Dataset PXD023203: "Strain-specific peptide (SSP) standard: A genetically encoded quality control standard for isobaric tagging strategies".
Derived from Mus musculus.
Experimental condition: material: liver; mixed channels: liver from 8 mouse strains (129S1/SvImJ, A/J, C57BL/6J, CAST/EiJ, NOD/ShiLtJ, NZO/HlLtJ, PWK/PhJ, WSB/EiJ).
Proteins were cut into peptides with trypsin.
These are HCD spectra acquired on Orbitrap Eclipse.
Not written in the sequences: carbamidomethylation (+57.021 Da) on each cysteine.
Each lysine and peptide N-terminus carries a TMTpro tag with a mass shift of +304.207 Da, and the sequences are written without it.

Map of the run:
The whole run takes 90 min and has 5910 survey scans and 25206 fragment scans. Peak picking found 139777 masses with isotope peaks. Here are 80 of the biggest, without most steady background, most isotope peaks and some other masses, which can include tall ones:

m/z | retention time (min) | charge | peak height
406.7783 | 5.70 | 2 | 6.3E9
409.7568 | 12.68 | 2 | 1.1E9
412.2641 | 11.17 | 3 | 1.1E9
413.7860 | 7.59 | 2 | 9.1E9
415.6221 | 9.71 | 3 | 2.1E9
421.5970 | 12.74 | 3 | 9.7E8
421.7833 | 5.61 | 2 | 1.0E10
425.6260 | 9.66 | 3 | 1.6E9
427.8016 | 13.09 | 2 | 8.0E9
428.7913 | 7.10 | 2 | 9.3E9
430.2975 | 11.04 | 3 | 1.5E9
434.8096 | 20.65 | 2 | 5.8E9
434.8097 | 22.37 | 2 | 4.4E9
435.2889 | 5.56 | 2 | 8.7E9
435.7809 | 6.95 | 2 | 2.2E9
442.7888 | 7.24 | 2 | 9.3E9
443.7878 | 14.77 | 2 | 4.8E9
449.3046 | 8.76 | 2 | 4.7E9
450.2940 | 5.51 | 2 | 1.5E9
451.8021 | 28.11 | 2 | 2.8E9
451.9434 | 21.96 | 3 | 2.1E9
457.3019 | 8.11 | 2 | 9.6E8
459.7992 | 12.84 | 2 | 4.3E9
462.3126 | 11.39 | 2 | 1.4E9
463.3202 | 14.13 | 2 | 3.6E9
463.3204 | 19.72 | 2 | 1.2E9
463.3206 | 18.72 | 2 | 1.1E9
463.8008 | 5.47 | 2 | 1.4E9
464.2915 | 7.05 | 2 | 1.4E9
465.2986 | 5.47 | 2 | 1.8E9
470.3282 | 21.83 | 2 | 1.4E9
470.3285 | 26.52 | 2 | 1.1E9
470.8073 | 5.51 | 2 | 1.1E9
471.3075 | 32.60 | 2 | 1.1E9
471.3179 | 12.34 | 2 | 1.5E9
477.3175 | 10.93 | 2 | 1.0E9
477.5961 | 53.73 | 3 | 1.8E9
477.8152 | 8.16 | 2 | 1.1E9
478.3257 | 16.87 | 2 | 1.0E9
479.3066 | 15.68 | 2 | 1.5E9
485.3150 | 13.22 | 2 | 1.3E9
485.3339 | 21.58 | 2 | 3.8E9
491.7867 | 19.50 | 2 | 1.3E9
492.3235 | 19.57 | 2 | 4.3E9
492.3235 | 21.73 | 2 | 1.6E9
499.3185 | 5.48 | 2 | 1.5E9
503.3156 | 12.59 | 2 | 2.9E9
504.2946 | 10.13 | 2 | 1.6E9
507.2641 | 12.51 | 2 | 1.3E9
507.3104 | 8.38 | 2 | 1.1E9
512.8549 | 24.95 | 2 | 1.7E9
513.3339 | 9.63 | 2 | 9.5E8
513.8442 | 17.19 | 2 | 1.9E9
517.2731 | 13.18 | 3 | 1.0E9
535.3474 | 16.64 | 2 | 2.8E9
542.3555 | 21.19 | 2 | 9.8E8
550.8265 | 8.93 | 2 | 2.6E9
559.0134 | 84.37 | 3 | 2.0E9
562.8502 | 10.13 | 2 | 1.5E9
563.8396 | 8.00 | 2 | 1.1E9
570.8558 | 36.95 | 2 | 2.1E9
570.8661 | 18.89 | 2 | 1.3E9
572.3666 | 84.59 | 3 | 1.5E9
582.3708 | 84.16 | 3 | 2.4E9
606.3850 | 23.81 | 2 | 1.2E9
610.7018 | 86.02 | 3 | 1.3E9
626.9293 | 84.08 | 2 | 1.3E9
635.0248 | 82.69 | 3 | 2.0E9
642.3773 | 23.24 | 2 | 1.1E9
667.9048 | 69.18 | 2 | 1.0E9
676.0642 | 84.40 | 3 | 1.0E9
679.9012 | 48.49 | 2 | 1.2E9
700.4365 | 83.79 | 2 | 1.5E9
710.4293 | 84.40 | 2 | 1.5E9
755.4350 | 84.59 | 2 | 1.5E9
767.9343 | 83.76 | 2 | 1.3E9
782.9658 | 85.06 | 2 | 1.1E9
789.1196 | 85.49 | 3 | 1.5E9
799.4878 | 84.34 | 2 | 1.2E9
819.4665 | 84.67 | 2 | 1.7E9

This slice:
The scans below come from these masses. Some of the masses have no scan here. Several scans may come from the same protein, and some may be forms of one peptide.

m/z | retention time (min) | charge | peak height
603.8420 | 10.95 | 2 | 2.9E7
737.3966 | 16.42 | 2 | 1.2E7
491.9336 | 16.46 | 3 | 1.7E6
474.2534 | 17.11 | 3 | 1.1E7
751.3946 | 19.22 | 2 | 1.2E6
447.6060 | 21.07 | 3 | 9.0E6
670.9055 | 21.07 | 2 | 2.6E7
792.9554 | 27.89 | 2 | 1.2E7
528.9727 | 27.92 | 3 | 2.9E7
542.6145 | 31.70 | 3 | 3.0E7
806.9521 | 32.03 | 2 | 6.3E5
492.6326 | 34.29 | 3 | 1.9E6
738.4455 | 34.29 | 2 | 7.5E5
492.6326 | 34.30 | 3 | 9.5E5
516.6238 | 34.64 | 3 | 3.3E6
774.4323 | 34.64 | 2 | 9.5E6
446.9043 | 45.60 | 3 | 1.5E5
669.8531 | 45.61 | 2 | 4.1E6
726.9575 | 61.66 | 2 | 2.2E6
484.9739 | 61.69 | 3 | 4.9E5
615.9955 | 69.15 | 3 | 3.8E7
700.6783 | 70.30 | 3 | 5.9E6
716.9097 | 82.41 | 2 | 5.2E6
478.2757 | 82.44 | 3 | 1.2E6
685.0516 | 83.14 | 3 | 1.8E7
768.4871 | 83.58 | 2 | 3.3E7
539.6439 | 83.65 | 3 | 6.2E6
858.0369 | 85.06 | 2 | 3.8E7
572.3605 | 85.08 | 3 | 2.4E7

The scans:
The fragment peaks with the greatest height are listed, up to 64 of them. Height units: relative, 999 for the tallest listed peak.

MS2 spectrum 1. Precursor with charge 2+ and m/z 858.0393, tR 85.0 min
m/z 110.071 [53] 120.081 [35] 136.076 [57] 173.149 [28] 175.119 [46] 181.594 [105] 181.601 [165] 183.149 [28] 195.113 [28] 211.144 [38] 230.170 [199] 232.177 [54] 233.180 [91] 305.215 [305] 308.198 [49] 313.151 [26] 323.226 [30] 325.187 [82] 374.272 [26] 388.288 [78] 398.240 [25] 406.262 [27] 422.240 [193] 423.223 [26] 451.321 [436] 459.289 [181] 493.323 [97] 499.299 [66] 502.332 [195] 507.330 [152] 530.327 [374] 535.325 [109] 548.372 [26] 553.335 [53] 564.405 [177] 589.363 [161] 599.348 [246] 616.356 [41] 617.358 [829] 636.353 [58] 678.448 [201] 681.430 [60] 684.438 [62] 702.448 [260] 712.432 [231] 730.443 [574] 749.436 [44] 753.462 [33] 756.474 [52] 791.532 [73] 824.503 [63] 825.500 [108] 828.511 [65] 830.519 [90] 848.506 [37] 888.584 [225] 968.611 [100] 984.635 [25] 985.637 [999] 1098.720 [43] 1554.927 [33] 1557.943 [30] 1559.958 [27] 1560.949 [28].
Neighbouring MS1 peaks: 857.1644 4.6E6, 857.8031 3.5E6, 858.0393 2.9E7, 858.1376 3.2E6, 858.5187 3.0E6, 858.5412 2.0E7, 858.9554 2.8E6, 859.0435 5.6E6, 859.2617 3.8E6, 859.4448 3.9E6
Assignment: PGASLPPLNLK (prob. 0.99)
Assigned peaks: y(1) at 451.321 | y(2) at 564.405 | y(3) at 678.448 | y(4) at 791.532 | y(5) at 888.584 | y(6) at 985.637 | y(6)^2 at 493.323 | y(7) at 1098.720 | b(2) at 459.289 | b(3) at 530.327 | b(4) at 617.358 | b(5) at 730.443 | y(6)-NH3 at 968.611 | b(4)-H2O at 599.348 | b(5)-H2O at 712.432 | a(1) at 374.272 | a(3) at 502.332 | a(4) at 589.363 | a(5) at 702.448 | internal LP-CO at 183.149 | internal PP at 195.113 | internal LP at 211.144 | internal LPP at 308.198 | internal PLN at 325.187 | internal PPLN at 422.240 | internal PPLNL at 535.325 | cleaved tag at 305.215

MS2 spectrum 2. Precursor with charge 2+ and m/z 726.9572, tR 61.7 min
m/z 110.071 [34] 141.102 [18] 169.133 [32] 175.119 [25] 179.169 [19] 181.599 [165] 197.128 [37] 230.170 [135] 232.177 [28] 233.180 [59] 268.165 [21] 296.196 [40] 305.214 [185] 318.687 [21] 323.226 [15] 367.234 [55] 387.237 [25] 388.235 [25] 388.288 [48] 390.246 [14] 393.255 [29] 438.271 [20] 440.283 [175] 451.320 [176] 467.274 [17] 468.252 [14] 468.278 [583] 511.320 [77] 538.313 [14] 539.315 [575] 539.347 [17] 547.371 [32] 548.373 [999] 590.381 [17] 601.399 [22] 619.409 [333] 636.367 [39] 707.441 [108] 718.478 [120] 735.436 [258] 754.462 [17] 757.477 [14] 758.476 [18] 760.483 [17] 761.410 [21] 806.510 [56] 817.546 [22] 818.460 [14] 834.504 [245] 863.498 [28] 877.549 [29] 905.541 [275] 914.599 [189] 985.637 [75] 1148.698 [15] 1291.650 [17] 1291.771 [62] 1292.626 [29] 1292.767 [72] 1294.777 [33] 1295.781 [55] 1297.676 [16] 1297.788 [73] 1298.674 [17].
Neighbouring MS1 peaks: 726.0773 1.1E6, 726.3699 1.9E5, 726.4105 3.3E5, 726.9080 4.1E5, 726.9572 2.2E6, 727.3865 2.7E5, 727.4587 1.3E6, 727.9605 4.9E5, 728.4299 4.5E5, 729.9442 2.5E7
Assignment: YAPVVAPK (prob. 0.99)
Assigned peaks: y(1) at 451.320 | y(2) at 548.373 | y(3) at 619.409 | y(4) at 718.478 | y(5) at 817.546 | y(6) at 914.599 | y(7) at 985.637 | b(1) at 468.278 | b(2) at 539.315 | b(3) at 636.367 | b(4) at 735.436 | b(5) at 834.504 | b(6) at 905.541 | y(3)-H2O at 601.399 | a(1) at 440.283 | a(2) at 511.320 | a(4) at 707.441 | a(5) at 806.510 | a(6) at 877.549 | internal PV-CO at 169.133 | internal PV at 197.128 | internal APV at 268.165 | internal PVV at 296.196 | internal APVV at 367.234 | cleaved tag at 305.214

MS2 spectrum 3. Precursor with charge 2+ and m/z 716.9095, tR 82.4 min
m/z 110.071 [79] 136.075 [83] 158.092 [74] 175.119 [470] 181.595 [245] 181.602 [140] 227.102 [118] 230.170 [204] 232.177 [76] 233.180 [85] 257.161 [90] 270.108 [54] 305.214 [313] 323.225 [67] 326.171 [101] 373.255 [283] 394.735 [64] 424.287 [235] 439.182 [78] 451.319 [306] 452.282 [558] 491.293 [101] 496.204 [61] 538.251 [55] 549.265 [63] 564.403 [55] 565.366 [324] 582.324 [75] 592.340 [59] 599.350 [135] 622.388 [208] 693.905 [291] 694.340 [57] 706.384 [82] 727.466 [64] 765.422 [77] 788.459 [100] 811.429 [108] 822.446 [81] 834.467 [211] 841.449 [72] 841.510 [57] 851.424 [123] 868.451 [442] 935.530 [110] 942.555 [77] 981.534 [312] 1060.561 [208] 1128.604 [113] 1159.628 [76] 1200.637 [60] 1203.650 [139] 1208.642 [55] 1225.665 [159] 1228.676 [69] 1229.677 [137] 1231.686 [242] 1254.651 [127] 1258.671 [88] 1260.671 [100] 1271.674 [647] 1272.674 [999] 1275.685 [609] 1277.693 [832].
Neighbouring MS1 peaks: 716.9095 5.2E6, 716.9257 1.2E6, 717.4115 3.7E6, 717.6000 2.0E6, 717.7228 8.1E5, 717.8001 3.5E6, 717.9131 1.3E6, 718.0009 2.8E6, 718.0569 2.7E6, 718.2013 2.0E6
Assignment: FIGPS(fo)PEVVR (prob. 0.90)
Assigned peaks: y(1) at 175.119 | y(3) at 373.255 | y(5) at 599.350 | y(7) at 811.429 | y(8) at 868.451 | y(9) at 981.534 | b(1) at 452.282 | b(2) at 565.366 | b(3) at 622.388 | b(5) at 834.467 | b(7) at 1060.561 | b(8) at 1159.628 | y(1)-NH3 at 158.092 | y(2)-NH3 at 257.161 | y(5)-NH3 at 582.324 | y(8)-NH3 at 851.424 | a(1) at 424.287 | internal GPS(fo) at 270.108 | internal PEV at 326.171 | internal PS(fo)PE at 439.182 | internal PS(fo)PEV at 538.251 | cleaved tag at 305.214

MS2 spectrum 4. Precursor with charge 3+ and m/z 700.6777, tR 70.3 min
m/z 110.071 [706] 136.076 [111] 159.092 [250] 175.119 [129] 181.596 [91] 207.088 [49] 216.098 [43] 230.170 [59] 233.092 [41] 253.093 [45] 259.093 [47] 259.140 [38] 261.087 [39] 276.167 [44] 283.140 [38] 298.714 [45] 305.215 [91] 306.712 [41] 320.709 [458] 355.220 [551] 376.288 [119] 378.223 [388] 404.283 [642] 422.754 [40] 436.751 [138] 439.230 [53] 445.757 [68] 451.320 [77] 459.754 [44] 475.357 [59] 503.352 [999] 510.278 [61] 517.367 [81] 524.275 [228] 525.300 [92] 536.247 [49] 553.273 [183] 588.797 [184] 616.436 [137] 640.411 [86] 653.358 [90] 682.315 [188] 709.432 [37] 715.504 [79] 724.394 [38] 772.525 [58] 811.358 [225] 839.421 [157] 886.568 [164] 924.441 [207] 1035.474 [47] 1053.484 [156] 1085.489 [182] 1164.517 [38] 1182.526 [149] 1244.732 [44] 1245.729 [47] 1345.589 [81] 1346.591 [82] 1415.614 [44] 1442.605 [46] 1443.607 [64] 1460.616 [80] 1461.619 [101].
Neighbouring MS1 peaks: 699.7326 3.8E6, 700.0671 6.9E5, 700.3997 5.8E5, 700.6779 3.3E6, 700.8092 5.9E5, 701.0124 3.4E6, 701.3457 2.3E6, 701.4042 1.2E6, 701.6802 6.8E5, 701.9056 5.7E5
Assignment: VVHS(fo)YEELEENYTR (prob. 0.90)
Assigned peaks: y(1) at 175.119 | y(2) at 276.167 | y(3) at 439.230 | y(4) at 553.273 | y(5) at 682.315 | y(6) at 811.358 | y(7) at 924.441 | y(8) at 1053.484 | y(9) at 1182.526 | y(10) at 1345.589 | y(11) at 1460.616 | b(1) at 404.283 | b(2) at 503.352 | b(3) at 640.411 | b(3)^2 at 320.709 | b(4)^2 at 378.223 | b(5)^2 at 459.754 | b(6)^2 at 524.275 | b(7)^2 at 588.797 | y(2)-NH3 at 259.140 | y(4)-NH3 at 536.247 | y(8)-H2O at 1035.474 | y(9)-H2O at 1164.517 | y(11)-H2O at 1442.605 | a(1) at 376.288 | a(2) at 475.357 | internal HS(fo) at 253.093 | internal EE at 259.093 | imm. H at 110.071 | imm. Y at 136.076 | cleaved tag at 305.215 | y(10) iso1 at 1346.591 | y(11)-H2O iso1 at 1443.607 | y(11) iso1 at 1461.619

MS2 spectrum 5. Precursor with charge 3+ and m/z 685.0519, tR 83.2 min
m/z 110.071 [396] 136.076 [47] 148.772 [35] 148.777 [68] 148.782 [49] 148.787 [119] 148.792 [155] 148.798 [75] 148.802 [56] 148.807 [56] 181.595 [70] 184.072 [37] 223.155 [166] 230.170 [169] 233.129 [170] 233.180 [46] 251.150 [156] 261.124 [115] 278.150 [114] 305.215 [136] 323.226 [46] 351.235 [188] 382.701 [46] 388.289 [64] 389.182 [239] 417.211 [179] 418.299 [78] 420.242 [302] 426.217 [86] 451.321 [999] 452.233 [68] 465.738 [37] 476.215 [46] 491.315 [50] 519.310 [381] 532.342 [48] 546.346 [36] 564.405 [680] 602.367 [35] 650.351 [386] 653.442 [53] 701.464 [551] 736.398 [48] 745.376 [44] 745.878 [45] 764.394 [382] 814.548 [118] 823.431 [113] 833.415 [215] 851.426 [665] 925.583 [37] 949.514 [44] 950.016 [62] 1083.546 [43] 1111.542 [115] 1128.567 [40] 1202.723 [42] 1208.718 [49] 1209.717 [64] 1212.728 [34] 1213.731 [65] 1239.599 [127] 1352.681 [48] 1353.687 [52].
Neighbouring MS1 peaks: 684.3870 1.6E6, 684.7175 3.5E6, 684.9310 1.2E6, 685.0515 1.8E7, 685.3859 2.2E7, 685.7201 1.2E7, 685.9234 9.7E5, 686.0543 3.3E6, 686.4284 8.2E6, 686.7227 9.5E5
Assignment: DVMNSPYQIHIK (prob. 0.99)
Assigned peaks: y(1) at 451.321 | y(2) at 564.405 | y(3) at 701.464 | y(3)^2 at 351.235 | y(4) at 814.548 | y(7) at 1202.723 | b(1) at 420.242 | b(2) at 519.310 | b(3) at 650.351 | b(4) at 764.394 | b(5) at 851.426 | b(7) at 1111.542 | b(8) at 1239.599 | b(9) at 1352.681 | b(10)^2 at 745.376 | y(5)-NH3 at 925.583 | b(5)-H2O at 833.415 | a(2) at 491.315 | a(4) at 736.398 | a(5) at 823.431 | a(7) at 1083.546 | internal IH-CO at 223.155 | internal PY-CO at 233.129 | internal IH at 251.150 | internal PY at 261.124 | internal PYQ at 389.182 | internal SPYQ at 476.215 | imm. H at 110.071 | imm. Y at 136.076 | cleaved tag at 305.215 | b(10)^2 iso1 at 745.878 | b(9) iso1 at 1353.687

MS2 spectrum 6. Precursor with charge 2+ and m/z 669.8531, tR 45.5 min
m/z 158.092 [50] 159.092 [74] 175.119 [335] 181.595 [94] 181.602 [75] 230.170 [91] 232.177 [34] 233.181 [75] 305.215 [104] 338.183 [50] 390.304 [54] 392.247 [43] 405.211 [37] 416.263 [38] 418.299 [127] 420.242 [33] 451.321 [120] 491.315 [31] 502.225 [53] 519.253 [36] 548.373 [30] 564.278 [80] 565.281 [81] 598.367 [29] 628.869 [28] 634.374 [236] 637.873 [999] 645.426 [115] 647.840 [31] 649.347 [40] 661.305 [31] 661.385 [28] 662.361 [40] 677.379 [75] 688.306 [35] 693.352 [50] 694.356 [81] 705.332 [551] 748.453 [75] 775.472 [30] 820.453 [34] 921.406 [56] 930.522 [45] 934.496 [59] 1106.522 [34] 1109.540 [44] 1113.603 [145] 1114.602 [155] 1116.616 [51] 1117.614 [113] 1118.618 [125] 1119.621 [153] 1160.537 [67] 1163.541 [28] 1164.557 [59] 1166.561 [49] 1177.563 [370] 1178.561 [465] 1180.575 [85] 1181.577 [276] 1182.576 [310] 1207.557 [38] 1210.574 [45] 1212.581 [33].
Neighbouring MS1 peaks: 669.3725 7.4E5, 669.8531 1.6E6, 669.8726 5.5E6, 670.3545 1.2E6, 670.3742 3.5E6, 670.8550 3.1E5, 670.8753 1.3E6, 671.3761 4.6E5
Assignment: ITDWNTER (prob. 0.99)
Assigned peaks: y(1) at 175.119 | y(3) at 405.211 | y(4) at 519.253 | y(5) at 705.332 | y(7) at 921.406 | b(1) at 418.299 | b(3) at 634.374 | b(4) at 820.453 | b(5) at 934.496 | y(1)-NH3 at 158.092 | y(4)-NH3 at 502.225 | y(5)-NH3 at 688.306 | a(1) at 390.304 | imm. W at 159.092 | cleaved tag at 305.215

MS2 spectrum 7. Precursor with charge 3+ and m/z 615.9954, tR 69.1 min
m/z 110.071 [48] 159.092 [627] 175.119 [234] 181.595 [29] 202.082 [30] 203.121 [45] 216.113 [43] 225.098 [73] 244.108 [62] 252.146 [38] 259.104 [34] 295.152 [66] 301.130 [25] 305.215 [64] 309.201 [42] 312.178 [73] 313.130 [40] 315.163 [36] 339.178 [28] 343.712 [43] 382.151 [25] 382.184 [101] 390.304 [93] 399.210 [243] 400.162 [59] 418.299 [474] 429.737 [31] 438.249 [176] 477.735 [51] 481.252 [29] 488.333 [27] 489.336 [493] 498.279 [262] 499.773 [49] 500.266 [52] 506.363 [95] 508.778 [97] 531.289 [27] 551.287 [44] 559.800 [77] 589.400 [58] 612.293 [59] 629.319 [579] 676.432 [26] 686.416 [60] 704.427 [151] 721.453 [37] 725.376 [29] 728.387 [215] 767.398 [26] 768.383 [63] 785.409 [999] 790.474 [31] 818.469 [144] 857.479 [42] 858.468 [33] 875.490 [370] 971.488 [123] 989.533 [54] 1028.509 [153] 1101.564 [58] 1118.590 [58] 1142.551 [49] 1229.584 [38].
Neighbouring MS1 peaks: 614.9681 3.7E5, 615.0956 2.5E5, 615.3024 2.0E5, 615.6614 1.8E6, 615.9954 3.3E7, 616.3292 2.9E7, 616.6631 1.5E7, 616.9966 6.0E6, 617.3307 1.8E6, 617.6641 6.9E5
Assignment: LAQSNGWGVMVSHR (prob. 0.99)
Assigned peaks: y(1) at 175.119 | y(2) at 312.178 | y(3) at 399.210 | y(4) at 498.279 | y(5) at 629.319 | y(5)^2 at 315.163 | y(6) at 728.387 | y(7) at 785.409 | y(8) at 971.488 | y(9) at 1028.509 | y(10) at 1142.551 | y(11) at 1229.584 | b(1) at 418.299 | b(2) at 489.336 | b(4) at 704.427 | b(5) at 818.469 | b(6) at 875.490 | b(8) at 1118.590 | y(2)-NH3 at 295.152 | y(3)-NH3 at 382.184 | y(4)-NH3 at 481.252 | y(5)-NH3 at 612.293 | y(7)-H2O at 767.398 | y(7)-NH3 at 768.383 | y(8)-NH3^2 at 477.735 | b(4)-H2O at 686.416 | b(6)-H2O at 857.479 | b(6)-NH3 at 858.468 | b(8)-NH3 at 1101.564 | a(1) at 390.304 | a(3) at 589.400 | a(4) at 676.432 | a(5) at 790.474 | internal SN at 202.082 | internal GW-CO at 216.113 | internal SH at 225.098 | internal GW at 244.108 | internal SNG at 259.104 | internal GWG at 301.130 | imm. H at 110.071 | imm. W at 159.092 | cleaved tag at 305.215

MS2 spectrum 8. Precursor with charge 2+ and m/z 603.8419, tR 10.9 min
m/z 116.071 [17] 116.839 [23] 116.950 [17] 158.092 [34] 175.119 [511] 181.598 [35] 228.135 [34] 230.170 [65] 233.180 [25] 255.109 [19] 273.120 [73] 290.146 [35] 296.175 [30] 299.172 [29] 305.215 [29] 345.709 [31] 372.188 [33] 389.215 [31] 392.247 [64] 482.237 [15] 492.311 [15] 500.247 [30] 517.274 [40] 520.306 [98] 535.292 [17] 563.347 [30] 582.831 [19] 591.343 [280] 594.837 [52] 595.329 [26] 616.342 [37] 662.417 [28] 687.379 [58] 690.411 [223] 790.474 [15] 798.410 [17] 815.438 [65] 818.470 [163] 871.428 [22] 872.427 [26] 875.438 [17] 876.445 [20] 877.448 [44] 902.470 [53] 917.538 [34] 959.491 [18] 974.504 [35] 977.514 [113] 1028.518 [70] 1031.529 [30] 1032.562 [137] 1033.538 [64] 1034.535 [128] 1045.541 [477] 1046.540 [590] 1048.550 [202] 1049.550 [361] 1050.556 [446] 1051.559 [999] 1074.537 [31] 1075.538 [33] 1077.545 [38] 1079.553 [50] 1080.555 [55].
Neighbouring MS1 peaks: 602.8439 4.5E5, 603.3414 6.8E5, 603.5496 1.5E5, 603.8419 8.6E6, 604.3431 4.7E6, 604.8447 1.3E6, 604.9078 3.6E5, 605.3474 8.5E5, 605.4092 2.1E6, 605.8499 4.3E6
Assignment: SQAVQVDR (prob. 0.99)
Assigned peaks: y(1) at 175.119 | y(2) at 290.146 | y(3) at 389.215 | y(4) at 517.274 | y(5) at 616.342 | y(6) at 687.379 | y(7) at 815.438 | b(1) at 392.247 | b(2) at 520.306 | b(3) at 591.343 | b(4) at 690.411 | b(5) at 818.470 | b(6) at 917.538 | b(7) at 1032.562 | y(1)-NH3 at 158.092 | y(2)-NH3 at 273.120 | y(3)-NH3 at 372.188 | y(4)-NH3 at 500.247 | y(7)-NH3 at 798.410 | a(2) at 492.311 | a(3) at 563.347 | a(4) at 662.417 | a(5) at 790.474 | parent-H2O^2 at 594.837 | parent-NH3^2 at 595.329 | internal QAV at 299.172 | cleaved tag at 305.215

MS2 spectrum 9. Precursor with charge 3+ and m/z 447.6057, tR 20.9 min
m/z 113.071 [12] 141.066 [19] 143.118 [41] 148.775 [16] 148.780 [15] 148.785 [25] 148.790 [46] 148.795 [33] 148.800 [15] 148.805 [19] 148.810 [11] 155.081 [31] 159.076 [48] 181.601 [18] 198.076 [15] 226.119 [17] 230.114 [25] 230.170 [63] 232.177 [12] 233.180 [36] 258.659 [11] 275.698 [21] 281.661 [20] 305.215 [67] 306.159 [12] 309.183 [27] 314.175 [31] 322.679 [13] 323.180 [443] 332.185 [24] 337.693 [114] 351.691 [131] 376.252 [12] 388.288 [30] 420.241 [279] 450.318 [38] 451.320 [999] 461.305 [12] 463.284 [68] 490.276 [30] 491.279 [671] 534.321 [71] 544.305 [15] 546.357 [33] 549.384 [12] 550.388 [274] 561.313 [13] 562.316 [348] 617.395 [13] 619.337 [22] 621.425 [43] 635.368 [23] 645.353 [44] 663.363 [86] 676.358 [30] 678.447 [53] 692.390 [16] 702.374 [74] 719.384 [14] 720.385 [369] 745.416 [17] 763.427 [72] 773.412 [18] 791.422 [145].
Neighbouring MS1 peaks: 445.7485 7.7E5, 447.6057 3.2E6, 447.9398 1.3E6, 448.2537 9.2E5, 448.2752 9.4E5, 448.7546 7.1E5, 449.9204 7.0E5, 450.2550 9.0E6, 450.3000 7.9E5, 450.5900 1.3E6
Assignment: DAATGAVK (prob. 0.99)
Assigned peaks: y(1) at 451.320 | y(2) at 550.388 | y(2)^2 at 275.698 | y(3) at 621.425 | y(4) at 678.447 | b(1) at 420.241 | b(2) at 491.279 | b(3) at 562.316 | b(4) at 663.363 | b(5) at 720.385 | b(6) at 791.422 | b(3)-H2O at 544.305 | b(4)-H2O at 645.353 | b(5)-H2O at 702.374 | b(6)-H2O at 773.412 | a(2) at 463.284 | a(3) at 534.321 | a(4) at 635.368 | a(5) at 692.390 | a(6) at 763.427 | internal TG-H2O at 141.066 | internal TG at 159.076 | internal ATG at 230.114 | cleaved tag at 305.215

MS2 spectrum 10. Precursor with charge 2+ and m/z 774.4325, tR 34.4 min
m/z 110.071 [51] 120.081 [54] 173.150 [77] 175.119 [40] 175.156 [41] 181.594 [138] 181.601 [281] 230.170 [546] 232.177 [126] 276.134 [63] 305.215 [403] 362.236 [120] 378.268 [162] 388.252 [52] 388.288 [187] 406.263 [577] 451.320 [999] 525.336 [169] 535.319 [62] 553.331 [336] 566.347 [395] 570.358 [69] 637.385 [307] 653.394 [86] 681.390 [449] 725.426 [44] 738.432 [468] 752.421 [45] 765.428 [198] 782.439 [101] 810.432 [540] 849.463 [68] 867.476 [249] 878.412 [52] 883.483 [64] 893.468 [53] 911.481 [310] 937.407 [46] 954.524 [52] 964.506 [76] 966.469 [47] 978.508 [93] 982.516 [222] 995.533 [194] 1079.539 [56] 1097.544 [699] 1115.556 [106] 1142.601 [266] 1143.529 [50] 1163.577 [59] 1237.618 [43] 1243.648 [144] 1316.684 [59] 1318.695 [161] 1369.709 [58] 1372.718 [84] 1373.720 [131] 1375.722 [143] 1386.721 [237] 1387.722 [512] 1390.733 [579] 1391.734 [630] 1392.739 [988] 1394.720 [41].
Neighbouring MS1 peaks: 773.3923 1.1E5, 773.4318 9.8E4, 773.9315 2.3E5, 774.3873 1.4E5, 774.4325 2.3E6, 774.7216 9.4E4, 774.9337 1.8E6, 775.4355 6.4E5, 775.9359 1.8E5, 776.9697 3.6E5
Assignment: TFQETADK (prob. 0.99)
Assigned peaks: y(1) at 451.320 | y(2) at 566.347 | y(3) at 637.385 | y(4) at 738.432 | y(5) at 867.476 | y(6) at 995.533 | y(7) at 1142.601 | b(1) at 406.263 | b(2) at 553.331 | b(3) at 681.390 | b(4) at 810.432 | b(5) at 911.481 | b(6) at 982.516 | b(7) at 1097.544 | y(5)-H2O at 849.463 | y(6)-NH3 at 978.508 | b(2)-H2O at 535.319 | b(5)-H2O at 893.468 | b(6)-H2O at 964.506 | b(7)-H2O at 1079.539 | a(1) at 378.268 | a(2) at 525.336 | a(3) at 653.394 | a(4) at 782.439 | a(5) at 883.483 | a(6) at 954.524 | parent-H2O^2 at 765.428 | internal FQ at 276.134 | imm. F at 120.081 | cleaved tag at 305.215

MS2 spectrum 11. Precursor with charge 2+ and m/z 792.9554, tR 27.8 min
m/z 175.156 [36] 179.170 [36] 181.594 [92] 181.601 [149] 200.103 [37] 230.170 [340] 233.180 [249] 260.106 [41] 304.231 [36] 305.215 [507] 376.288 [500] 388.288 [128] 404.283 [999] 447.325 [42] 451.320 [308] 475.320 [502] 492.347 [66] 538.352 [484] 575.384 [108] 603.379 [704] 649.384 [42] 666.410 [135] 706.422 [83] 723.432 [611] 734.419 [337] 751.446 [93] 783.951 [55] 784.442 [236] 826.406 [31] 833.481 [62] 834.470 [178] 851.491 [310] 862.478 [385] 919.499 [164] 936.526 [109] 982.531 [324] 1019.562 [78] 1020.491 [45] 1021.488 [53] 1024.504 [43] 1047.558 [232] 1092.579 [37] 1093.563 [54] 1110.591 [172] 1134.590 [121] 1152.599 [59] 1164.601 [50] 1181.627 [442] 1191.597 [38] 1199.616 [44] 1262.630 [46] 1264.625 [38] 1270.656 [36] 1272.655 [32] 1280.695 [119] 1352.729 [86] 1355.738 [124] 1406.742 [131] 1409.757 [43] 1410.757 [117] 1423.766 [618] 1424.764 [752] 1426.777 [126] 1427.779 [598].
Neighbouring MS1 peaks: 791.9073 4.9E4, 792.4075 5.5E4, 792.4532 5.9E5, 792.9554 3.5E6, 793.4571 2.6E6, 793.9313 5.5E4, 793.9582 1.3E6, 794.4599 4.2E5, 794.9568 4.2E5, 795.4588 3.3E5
Assignment: VAQMQGQSK (prob. 0.99)
Assigned peaks: y(1) at 451.320 | y(2) at 538.352 | y(3) at 666.410 | y(4) at 723.432 | y(5) at 851.491 | y(6) at 982.531 | y(7) at 1110.591 | y(8) at 1181.627 | b(1) at 404.283 | b(2) at 475.320 | b(3) at 603.379 | b(4) at 734.419 | b(5) at 862.478 | b(6) at 919.499 | b(7) at 1047.558 | b(8) at 1134.590 | y(3)-NH3 at 649.384 | y(5)-H2O at 833.481 | y(5)-NH3 at 834.470 | y(7)-H2O at 1092.579 | y(7)-NH3 at 1093.563 | y(8)-NH3 at 1164.601 | a(1) at 376.288 | a(2) at 447.325 | a(3) at 575.384 | a(4) at 706.422 | a(7) at 1019.562 | parent-H2O^2 at 783.951 | parent-NH3^2 at 784.442 | internal AQ at 200.103 | internal QM at 260.106 | cleaved tag at 305.215

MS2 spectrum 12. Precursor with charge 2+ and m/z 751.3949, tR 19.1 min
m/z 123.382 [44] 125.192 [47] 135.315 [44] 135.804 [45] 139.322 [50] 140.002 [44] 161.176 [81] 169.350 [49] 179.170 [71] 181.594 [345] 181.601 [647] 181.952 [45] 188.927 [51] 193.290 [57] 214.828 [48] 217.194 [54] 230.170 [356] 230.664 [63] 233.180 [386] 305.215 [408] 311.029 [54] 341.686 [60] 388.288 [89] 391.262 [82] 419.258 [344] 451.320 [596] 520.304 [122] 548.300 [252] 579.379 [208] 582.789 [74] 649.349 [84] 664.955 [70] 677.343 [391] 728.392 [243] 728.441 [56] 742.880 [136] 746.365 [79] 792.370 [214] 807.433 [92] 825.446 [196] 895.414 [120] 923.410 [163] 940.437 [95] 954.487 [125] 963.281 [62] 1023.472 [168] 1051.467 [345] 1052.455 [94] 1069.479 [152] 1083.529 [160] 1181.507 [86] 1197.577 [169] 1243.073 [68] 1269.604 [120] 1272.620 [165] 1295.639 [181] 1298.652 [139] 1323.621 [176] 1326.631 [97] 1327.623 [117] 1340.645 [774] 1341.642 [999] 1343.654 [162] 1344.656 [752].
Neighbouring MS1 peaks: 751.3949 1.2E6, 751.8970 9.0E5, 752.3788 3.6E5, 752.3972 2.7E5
Assignment: NEES(fo)MQK (prob. 0.90)
Assigned peaks: y(1) at 451.320 | y(2) at 579.379 | y(4) at 825.446 | y(5) at 954.487 | y(6) at 1083.529 | b(1) at 419.258 | b(2) at 548.300 | b(3) at 677.343 | b(4) at 792.370 | b(5) at 923.410 | b(6) at 1051.467 | y(4)-H2O at 807.433 | a(1) at 391.262 | a(2) at 520.304 | a(3) at 649.349 | a(5) at 895.414 | a(6) at 1023.472 | parent-NH3^2 at 742.880 | cleaved tag at 305.215 | b(6) iso1 at 1052.455

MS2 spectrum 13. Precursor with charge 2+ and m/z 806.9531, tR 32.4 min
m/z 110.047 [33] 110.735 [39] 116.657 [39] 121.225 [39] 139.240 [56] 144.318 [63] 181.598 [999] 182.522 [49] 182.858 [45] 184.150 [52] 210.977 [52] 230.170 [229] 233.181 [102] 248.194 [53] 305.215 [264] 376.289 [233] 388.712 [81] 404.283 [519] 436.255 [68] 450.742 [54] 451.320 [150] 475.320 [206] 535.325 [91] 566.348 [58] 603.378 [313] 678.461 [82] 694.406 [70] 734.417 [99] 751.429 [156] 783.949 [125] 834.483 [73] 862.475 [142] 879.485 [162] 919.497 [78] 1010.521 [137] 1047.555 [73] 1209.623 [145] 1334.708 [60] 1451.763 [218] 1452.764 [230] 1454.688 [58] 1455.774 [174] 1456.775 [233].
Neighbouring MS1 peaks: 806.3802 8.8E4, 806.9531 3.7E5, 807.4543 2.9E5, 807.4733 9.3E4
Compared with scan 11, this peptide measures about 28.00 Da heavier. Shared peaks include that scan's b(1), b(2), b(3), b(4), b(5), b(6), b(7) and y(1). Moved by the same mass: scan 11's y(2) to 566.348, y(3) to 694.406, y(4) to 751.429, y(5) to 879.485, y(6) to 1010.521.
Assignment: VAQMQGQS(fo)K (prob. 0.90)
Assigned peaks: y(1) at 451.320 | y(2) at 566.348 | y(3) at 694.406 | y(4) at 751.429 | y(5) at 879.485 | y(6) at 1010.521 | y(8) at 1209.623 | b(1) at 404.283 | b(2) at 475.320 | b(3) at 603.378 | b(4) at 734.417 | b(5) at 862.475 | b(6) at 919.497 | b(7) at 1047.555 | a(1) at 376.289 | a(5) at 834.483 | cleaved tag at 305.215

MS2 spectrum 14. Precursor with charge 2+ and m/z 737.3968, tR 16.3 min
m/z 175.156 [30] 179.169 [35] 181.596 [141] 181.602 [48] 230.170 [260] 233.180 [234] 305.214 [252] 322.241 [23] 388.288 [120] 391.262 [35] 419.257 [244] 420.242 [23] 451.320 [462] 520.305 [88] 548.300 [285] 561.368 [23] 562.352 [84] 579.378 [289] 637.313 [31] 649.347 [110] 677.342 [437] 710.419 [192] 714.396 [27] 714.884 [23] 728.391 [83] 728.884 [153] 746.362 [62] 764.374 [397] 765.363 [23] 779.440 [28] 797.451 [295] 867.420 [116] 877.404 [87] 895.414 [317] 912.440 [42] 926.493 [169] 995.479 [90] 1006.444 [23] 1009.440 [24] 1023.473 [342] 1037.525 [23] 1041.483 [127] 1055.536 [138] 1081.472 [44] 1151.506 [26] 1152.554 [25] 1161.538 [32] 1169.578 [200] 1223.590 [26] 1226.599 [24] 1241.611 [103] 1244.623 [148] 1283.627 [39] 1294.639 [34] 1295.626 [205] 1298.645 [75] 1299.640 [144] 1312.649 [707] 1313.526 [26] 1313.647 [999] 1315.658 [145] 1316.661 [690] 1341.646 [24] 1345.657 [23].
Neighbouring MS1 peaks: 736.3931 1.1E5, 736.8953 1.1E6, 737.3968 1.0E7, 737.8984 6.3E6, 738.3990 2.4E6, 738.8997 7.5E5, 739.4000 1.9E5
Relative to scan 12, this peptide measures about 28.00 Da lighter. The peaks in common include scan 12's b(1), b(2), b(3), y(1) and y(2). Moved by the same mass: scan 12's b(4) to 764.374, b(5) to 895.414, b(6) to 1023.473, y(4) to 797.451, y(5) to 926.493.
Assignment: NEESMQK (prob. 0.99)
Assigned peaks: y(1) at 451.320 | y(2) at 579.378 | y(3) at 710.419 | y(4) at 797.451 | y(5) at 926.493 | y(6) at 1055.536 | b(1) at 419.257 | b(2) at 548.300 | b(3) at 677.342 | b(4) at 764.374 | b(5) at 895.414 | b(6) at 1023.473 | y(2)-H2O at 561.368 | y(2)-NH3 at 562.352 | y(4)-H2O at 779.440 | y(6)-H2O at 1037.525 | b(4)-H2O at 746.362 | b(5)-H2O at 877.404 | b(6)-NH3 at 1006.444 | a(1) at 391.262 | a(2) at 520.305 | a(3) at 649.347 | a(5) at 867.420 | a(6) at 995.479 | parent-H2O^2 at 728.391 | parent-NH3^2 at 728.884 | cleaved tag at 305.214

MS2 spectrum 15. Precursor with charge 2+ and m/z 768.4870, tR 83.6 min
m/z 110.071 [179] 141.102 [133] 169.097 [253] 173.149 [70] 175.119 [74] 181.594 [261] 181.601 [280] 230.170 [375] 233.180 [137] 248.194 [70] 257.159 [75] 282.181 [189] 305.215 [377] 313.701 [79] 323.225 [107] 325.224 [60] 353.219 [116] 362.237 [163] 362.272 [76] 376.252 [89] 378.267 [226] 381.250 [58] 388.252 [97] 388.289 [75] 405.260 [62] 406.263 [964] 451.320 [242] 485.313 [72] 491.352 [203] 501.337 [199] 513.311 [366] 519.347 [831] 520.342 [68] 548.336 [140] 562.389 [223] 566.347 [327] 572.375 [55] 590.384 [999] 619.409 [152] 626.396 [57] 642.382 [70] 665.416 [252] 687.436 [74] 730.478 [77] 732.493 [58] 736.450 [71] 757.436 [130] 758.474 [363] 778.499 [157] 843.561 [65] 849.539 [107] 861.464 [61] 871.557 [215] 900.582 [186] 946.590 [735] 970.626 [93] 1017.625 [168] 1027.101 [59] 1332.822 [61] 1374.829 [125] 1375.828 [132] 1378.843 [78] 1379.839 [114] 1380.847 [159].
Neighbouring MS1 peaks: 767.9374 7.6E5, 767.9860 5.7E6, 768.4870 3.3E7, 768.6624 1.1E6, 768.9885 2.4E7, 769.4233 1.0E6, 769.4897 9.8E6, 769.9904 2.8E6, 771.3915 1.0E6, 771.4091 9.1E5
Assignment: TIAPALVS(fo)K (prob. 0.90)
Assigned peaks: y(1) at 451.320 | y(2) at 566.347 | y(3) at 665.416 | y(4) at 778.499 | y(5) at 849.539 | y(6) at 946.590 | y(7) at 1017.625 | b(1) at 406.263 | b(2) at 519.347 | b(3) at 590.384 | b(4) at 687.436 | b(5) at 758.474 | b(6) at 871.557 | b(7) at 970.626 | y(2)-H2O at 548.336 | b(2)-H2O at 501.337 | b(3)-H2O at 572.375 | a(1) at 378.267 | a(2) at 491.352 | a(3) at 562.389 | a(5) at 730.478 | a(6) at 843.561 | internal AP-CO at 141.102 | internal AP at 169.097 | internal IAP at 282.181 | internal IAPA at 353.219 | internal PALV at 381.250 | cleaved tag at 305.215 | b(2) iso1 at 520.342

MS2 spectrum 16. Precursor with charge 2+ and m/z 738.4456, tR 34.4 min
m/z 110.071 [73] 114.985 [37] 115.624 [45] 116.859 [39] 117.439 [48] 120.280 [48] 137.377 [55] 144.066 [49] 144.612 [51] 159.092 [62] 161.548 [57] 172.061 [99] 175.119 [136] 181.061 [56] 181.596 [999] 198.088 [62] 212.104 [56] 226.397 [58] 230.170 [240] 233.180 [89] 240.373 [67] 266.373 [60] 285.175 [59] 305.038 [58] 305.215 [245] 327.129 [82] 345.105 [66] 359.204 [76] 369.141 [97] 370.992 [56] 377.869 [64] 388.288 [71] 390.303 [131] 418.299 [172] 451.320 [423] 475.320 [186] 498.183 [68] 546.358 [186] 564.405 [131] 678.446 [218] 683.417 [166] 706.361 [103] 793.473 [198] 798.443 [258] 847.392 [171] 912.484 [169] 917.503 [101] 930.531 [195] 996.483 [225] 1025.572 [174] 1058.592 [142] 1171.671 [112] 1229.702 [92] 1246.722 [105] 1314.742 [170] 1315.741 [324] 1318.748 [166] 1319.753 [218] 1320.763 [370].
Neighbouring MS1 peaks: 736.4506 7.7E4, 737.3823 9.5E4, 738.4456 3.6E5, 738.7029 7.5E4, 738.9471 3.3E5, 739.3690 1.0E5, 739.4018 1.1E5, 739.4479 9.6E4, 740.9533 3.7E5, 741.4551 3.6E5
Assignment: LGAHDNLK (prob. 0.99)
Assigned peaks: y(1) at 451.320 | y(2) at 564.405 | y(3) at 678.446 | y(4) at 793.473 | y(5) at 930.531 | y(7) at 1058.592 | b(1) at 418.299 | b(2) at 475.320 | b(3) at 546.358 | b(4) at 683.417 | b(5) at 798.443 | b(6) at 912.484 | b(7) at 1025.572 | a(1) at 390.303 | imm. H at 110.071 | cleaved tag at 305.215

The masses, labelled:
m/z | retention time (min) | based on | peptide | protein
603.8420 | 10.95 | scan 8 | SQAVQVDR | Rida
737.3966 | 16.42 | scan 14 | NEESMQK | Cyp7b1
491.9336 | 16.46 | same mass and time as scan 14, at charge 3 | NEESMQK | Cyp7b1
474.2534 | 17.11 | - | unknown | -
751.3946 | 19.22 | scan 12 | NEES(fo)MQK | Cyp7b1
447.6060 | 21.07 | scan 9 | DAATGAVK | Acadvl
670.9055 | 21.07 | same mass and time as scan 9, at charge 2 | DAATGAVK | Acadvl
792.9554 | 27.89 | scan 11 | VAQMQGQSK | Cyp7b1
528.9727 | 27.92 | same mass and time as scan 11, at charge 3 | VAQMQGQSK | Cyp7b1
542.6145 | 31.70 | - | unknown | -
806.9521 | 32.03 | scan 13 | VAQMQGQS(fo)K | Cyp7b1
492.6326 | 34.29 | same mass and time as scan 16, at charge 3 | LGAHDNLK | Fabp2
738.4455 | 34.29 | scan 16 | LGAHDNLK | Fabp2
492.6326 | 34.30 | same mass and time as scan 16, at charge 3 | LGAHDNLK | Fabp2
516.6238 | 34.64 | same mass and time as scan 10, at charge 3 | TFQETADK | Baat
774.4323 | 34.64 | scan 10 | TFQETADK | Baat
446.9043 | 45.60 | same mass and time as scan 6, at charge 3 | ITDWNTER | Cyp7b1
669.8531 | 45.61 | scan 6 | ITDWNTER | Cyp7b1
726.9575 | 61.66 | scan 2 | YAPVVAPK | Lpp
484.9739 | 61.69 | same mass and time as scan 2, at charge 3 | YAPVVAPK | Lpp
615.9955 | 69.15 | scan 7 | LAQSNGWGVMVSHR | Eno1 (or a close relative)
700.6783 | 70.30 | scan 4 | VVHS(fo)YEELEENYTR | Pc
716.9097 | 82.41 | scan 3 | FIGPS(fo)PEVVR | Pc
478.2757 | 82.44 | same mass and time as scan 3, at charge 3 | FIGPS(fo)PEVVR | Pc
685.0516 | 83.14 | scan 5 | DVMNSPYQIHIK | Baat
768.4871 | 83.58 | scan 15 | TIAPALVS(fo)K | Eno1
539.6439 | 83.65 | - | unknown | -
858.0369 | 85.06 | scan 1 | PGASLPPLNLK | Pc
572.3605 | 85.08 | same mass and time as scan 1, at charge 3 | PGASLPPLNLK | Pc

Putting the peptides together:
- Scans 1, 3 and 4: 3 peptides of Pyruvate carboxylase, mitochondrial (Pc, Q05920). These scans cover residues 138-147, 206-219 and 978-988 of its 1178 residues.
- Scans 5 and 10: 2 peptides of Bile acid-CoA:amino acid N-acyltransferase (Baat, Q91X34). These scans cover residues 95-106 and 298-305 of its 420 residues.
- Scans 6, 11, 12, 13 and 14: 3 peptides of Cytochrome P450 7B1 (Cyp7b1, Q60991). These scans cover residues 170-177, 235-241 and 252-260 of its 507 residues.
- Scans 7 and 15: 2 peptides of Alpha-enolase (Eno1, P17182). These scans cover residues 72-80 and 359-372 of its 434 residues. 1 of the peptides could also come from a close relative.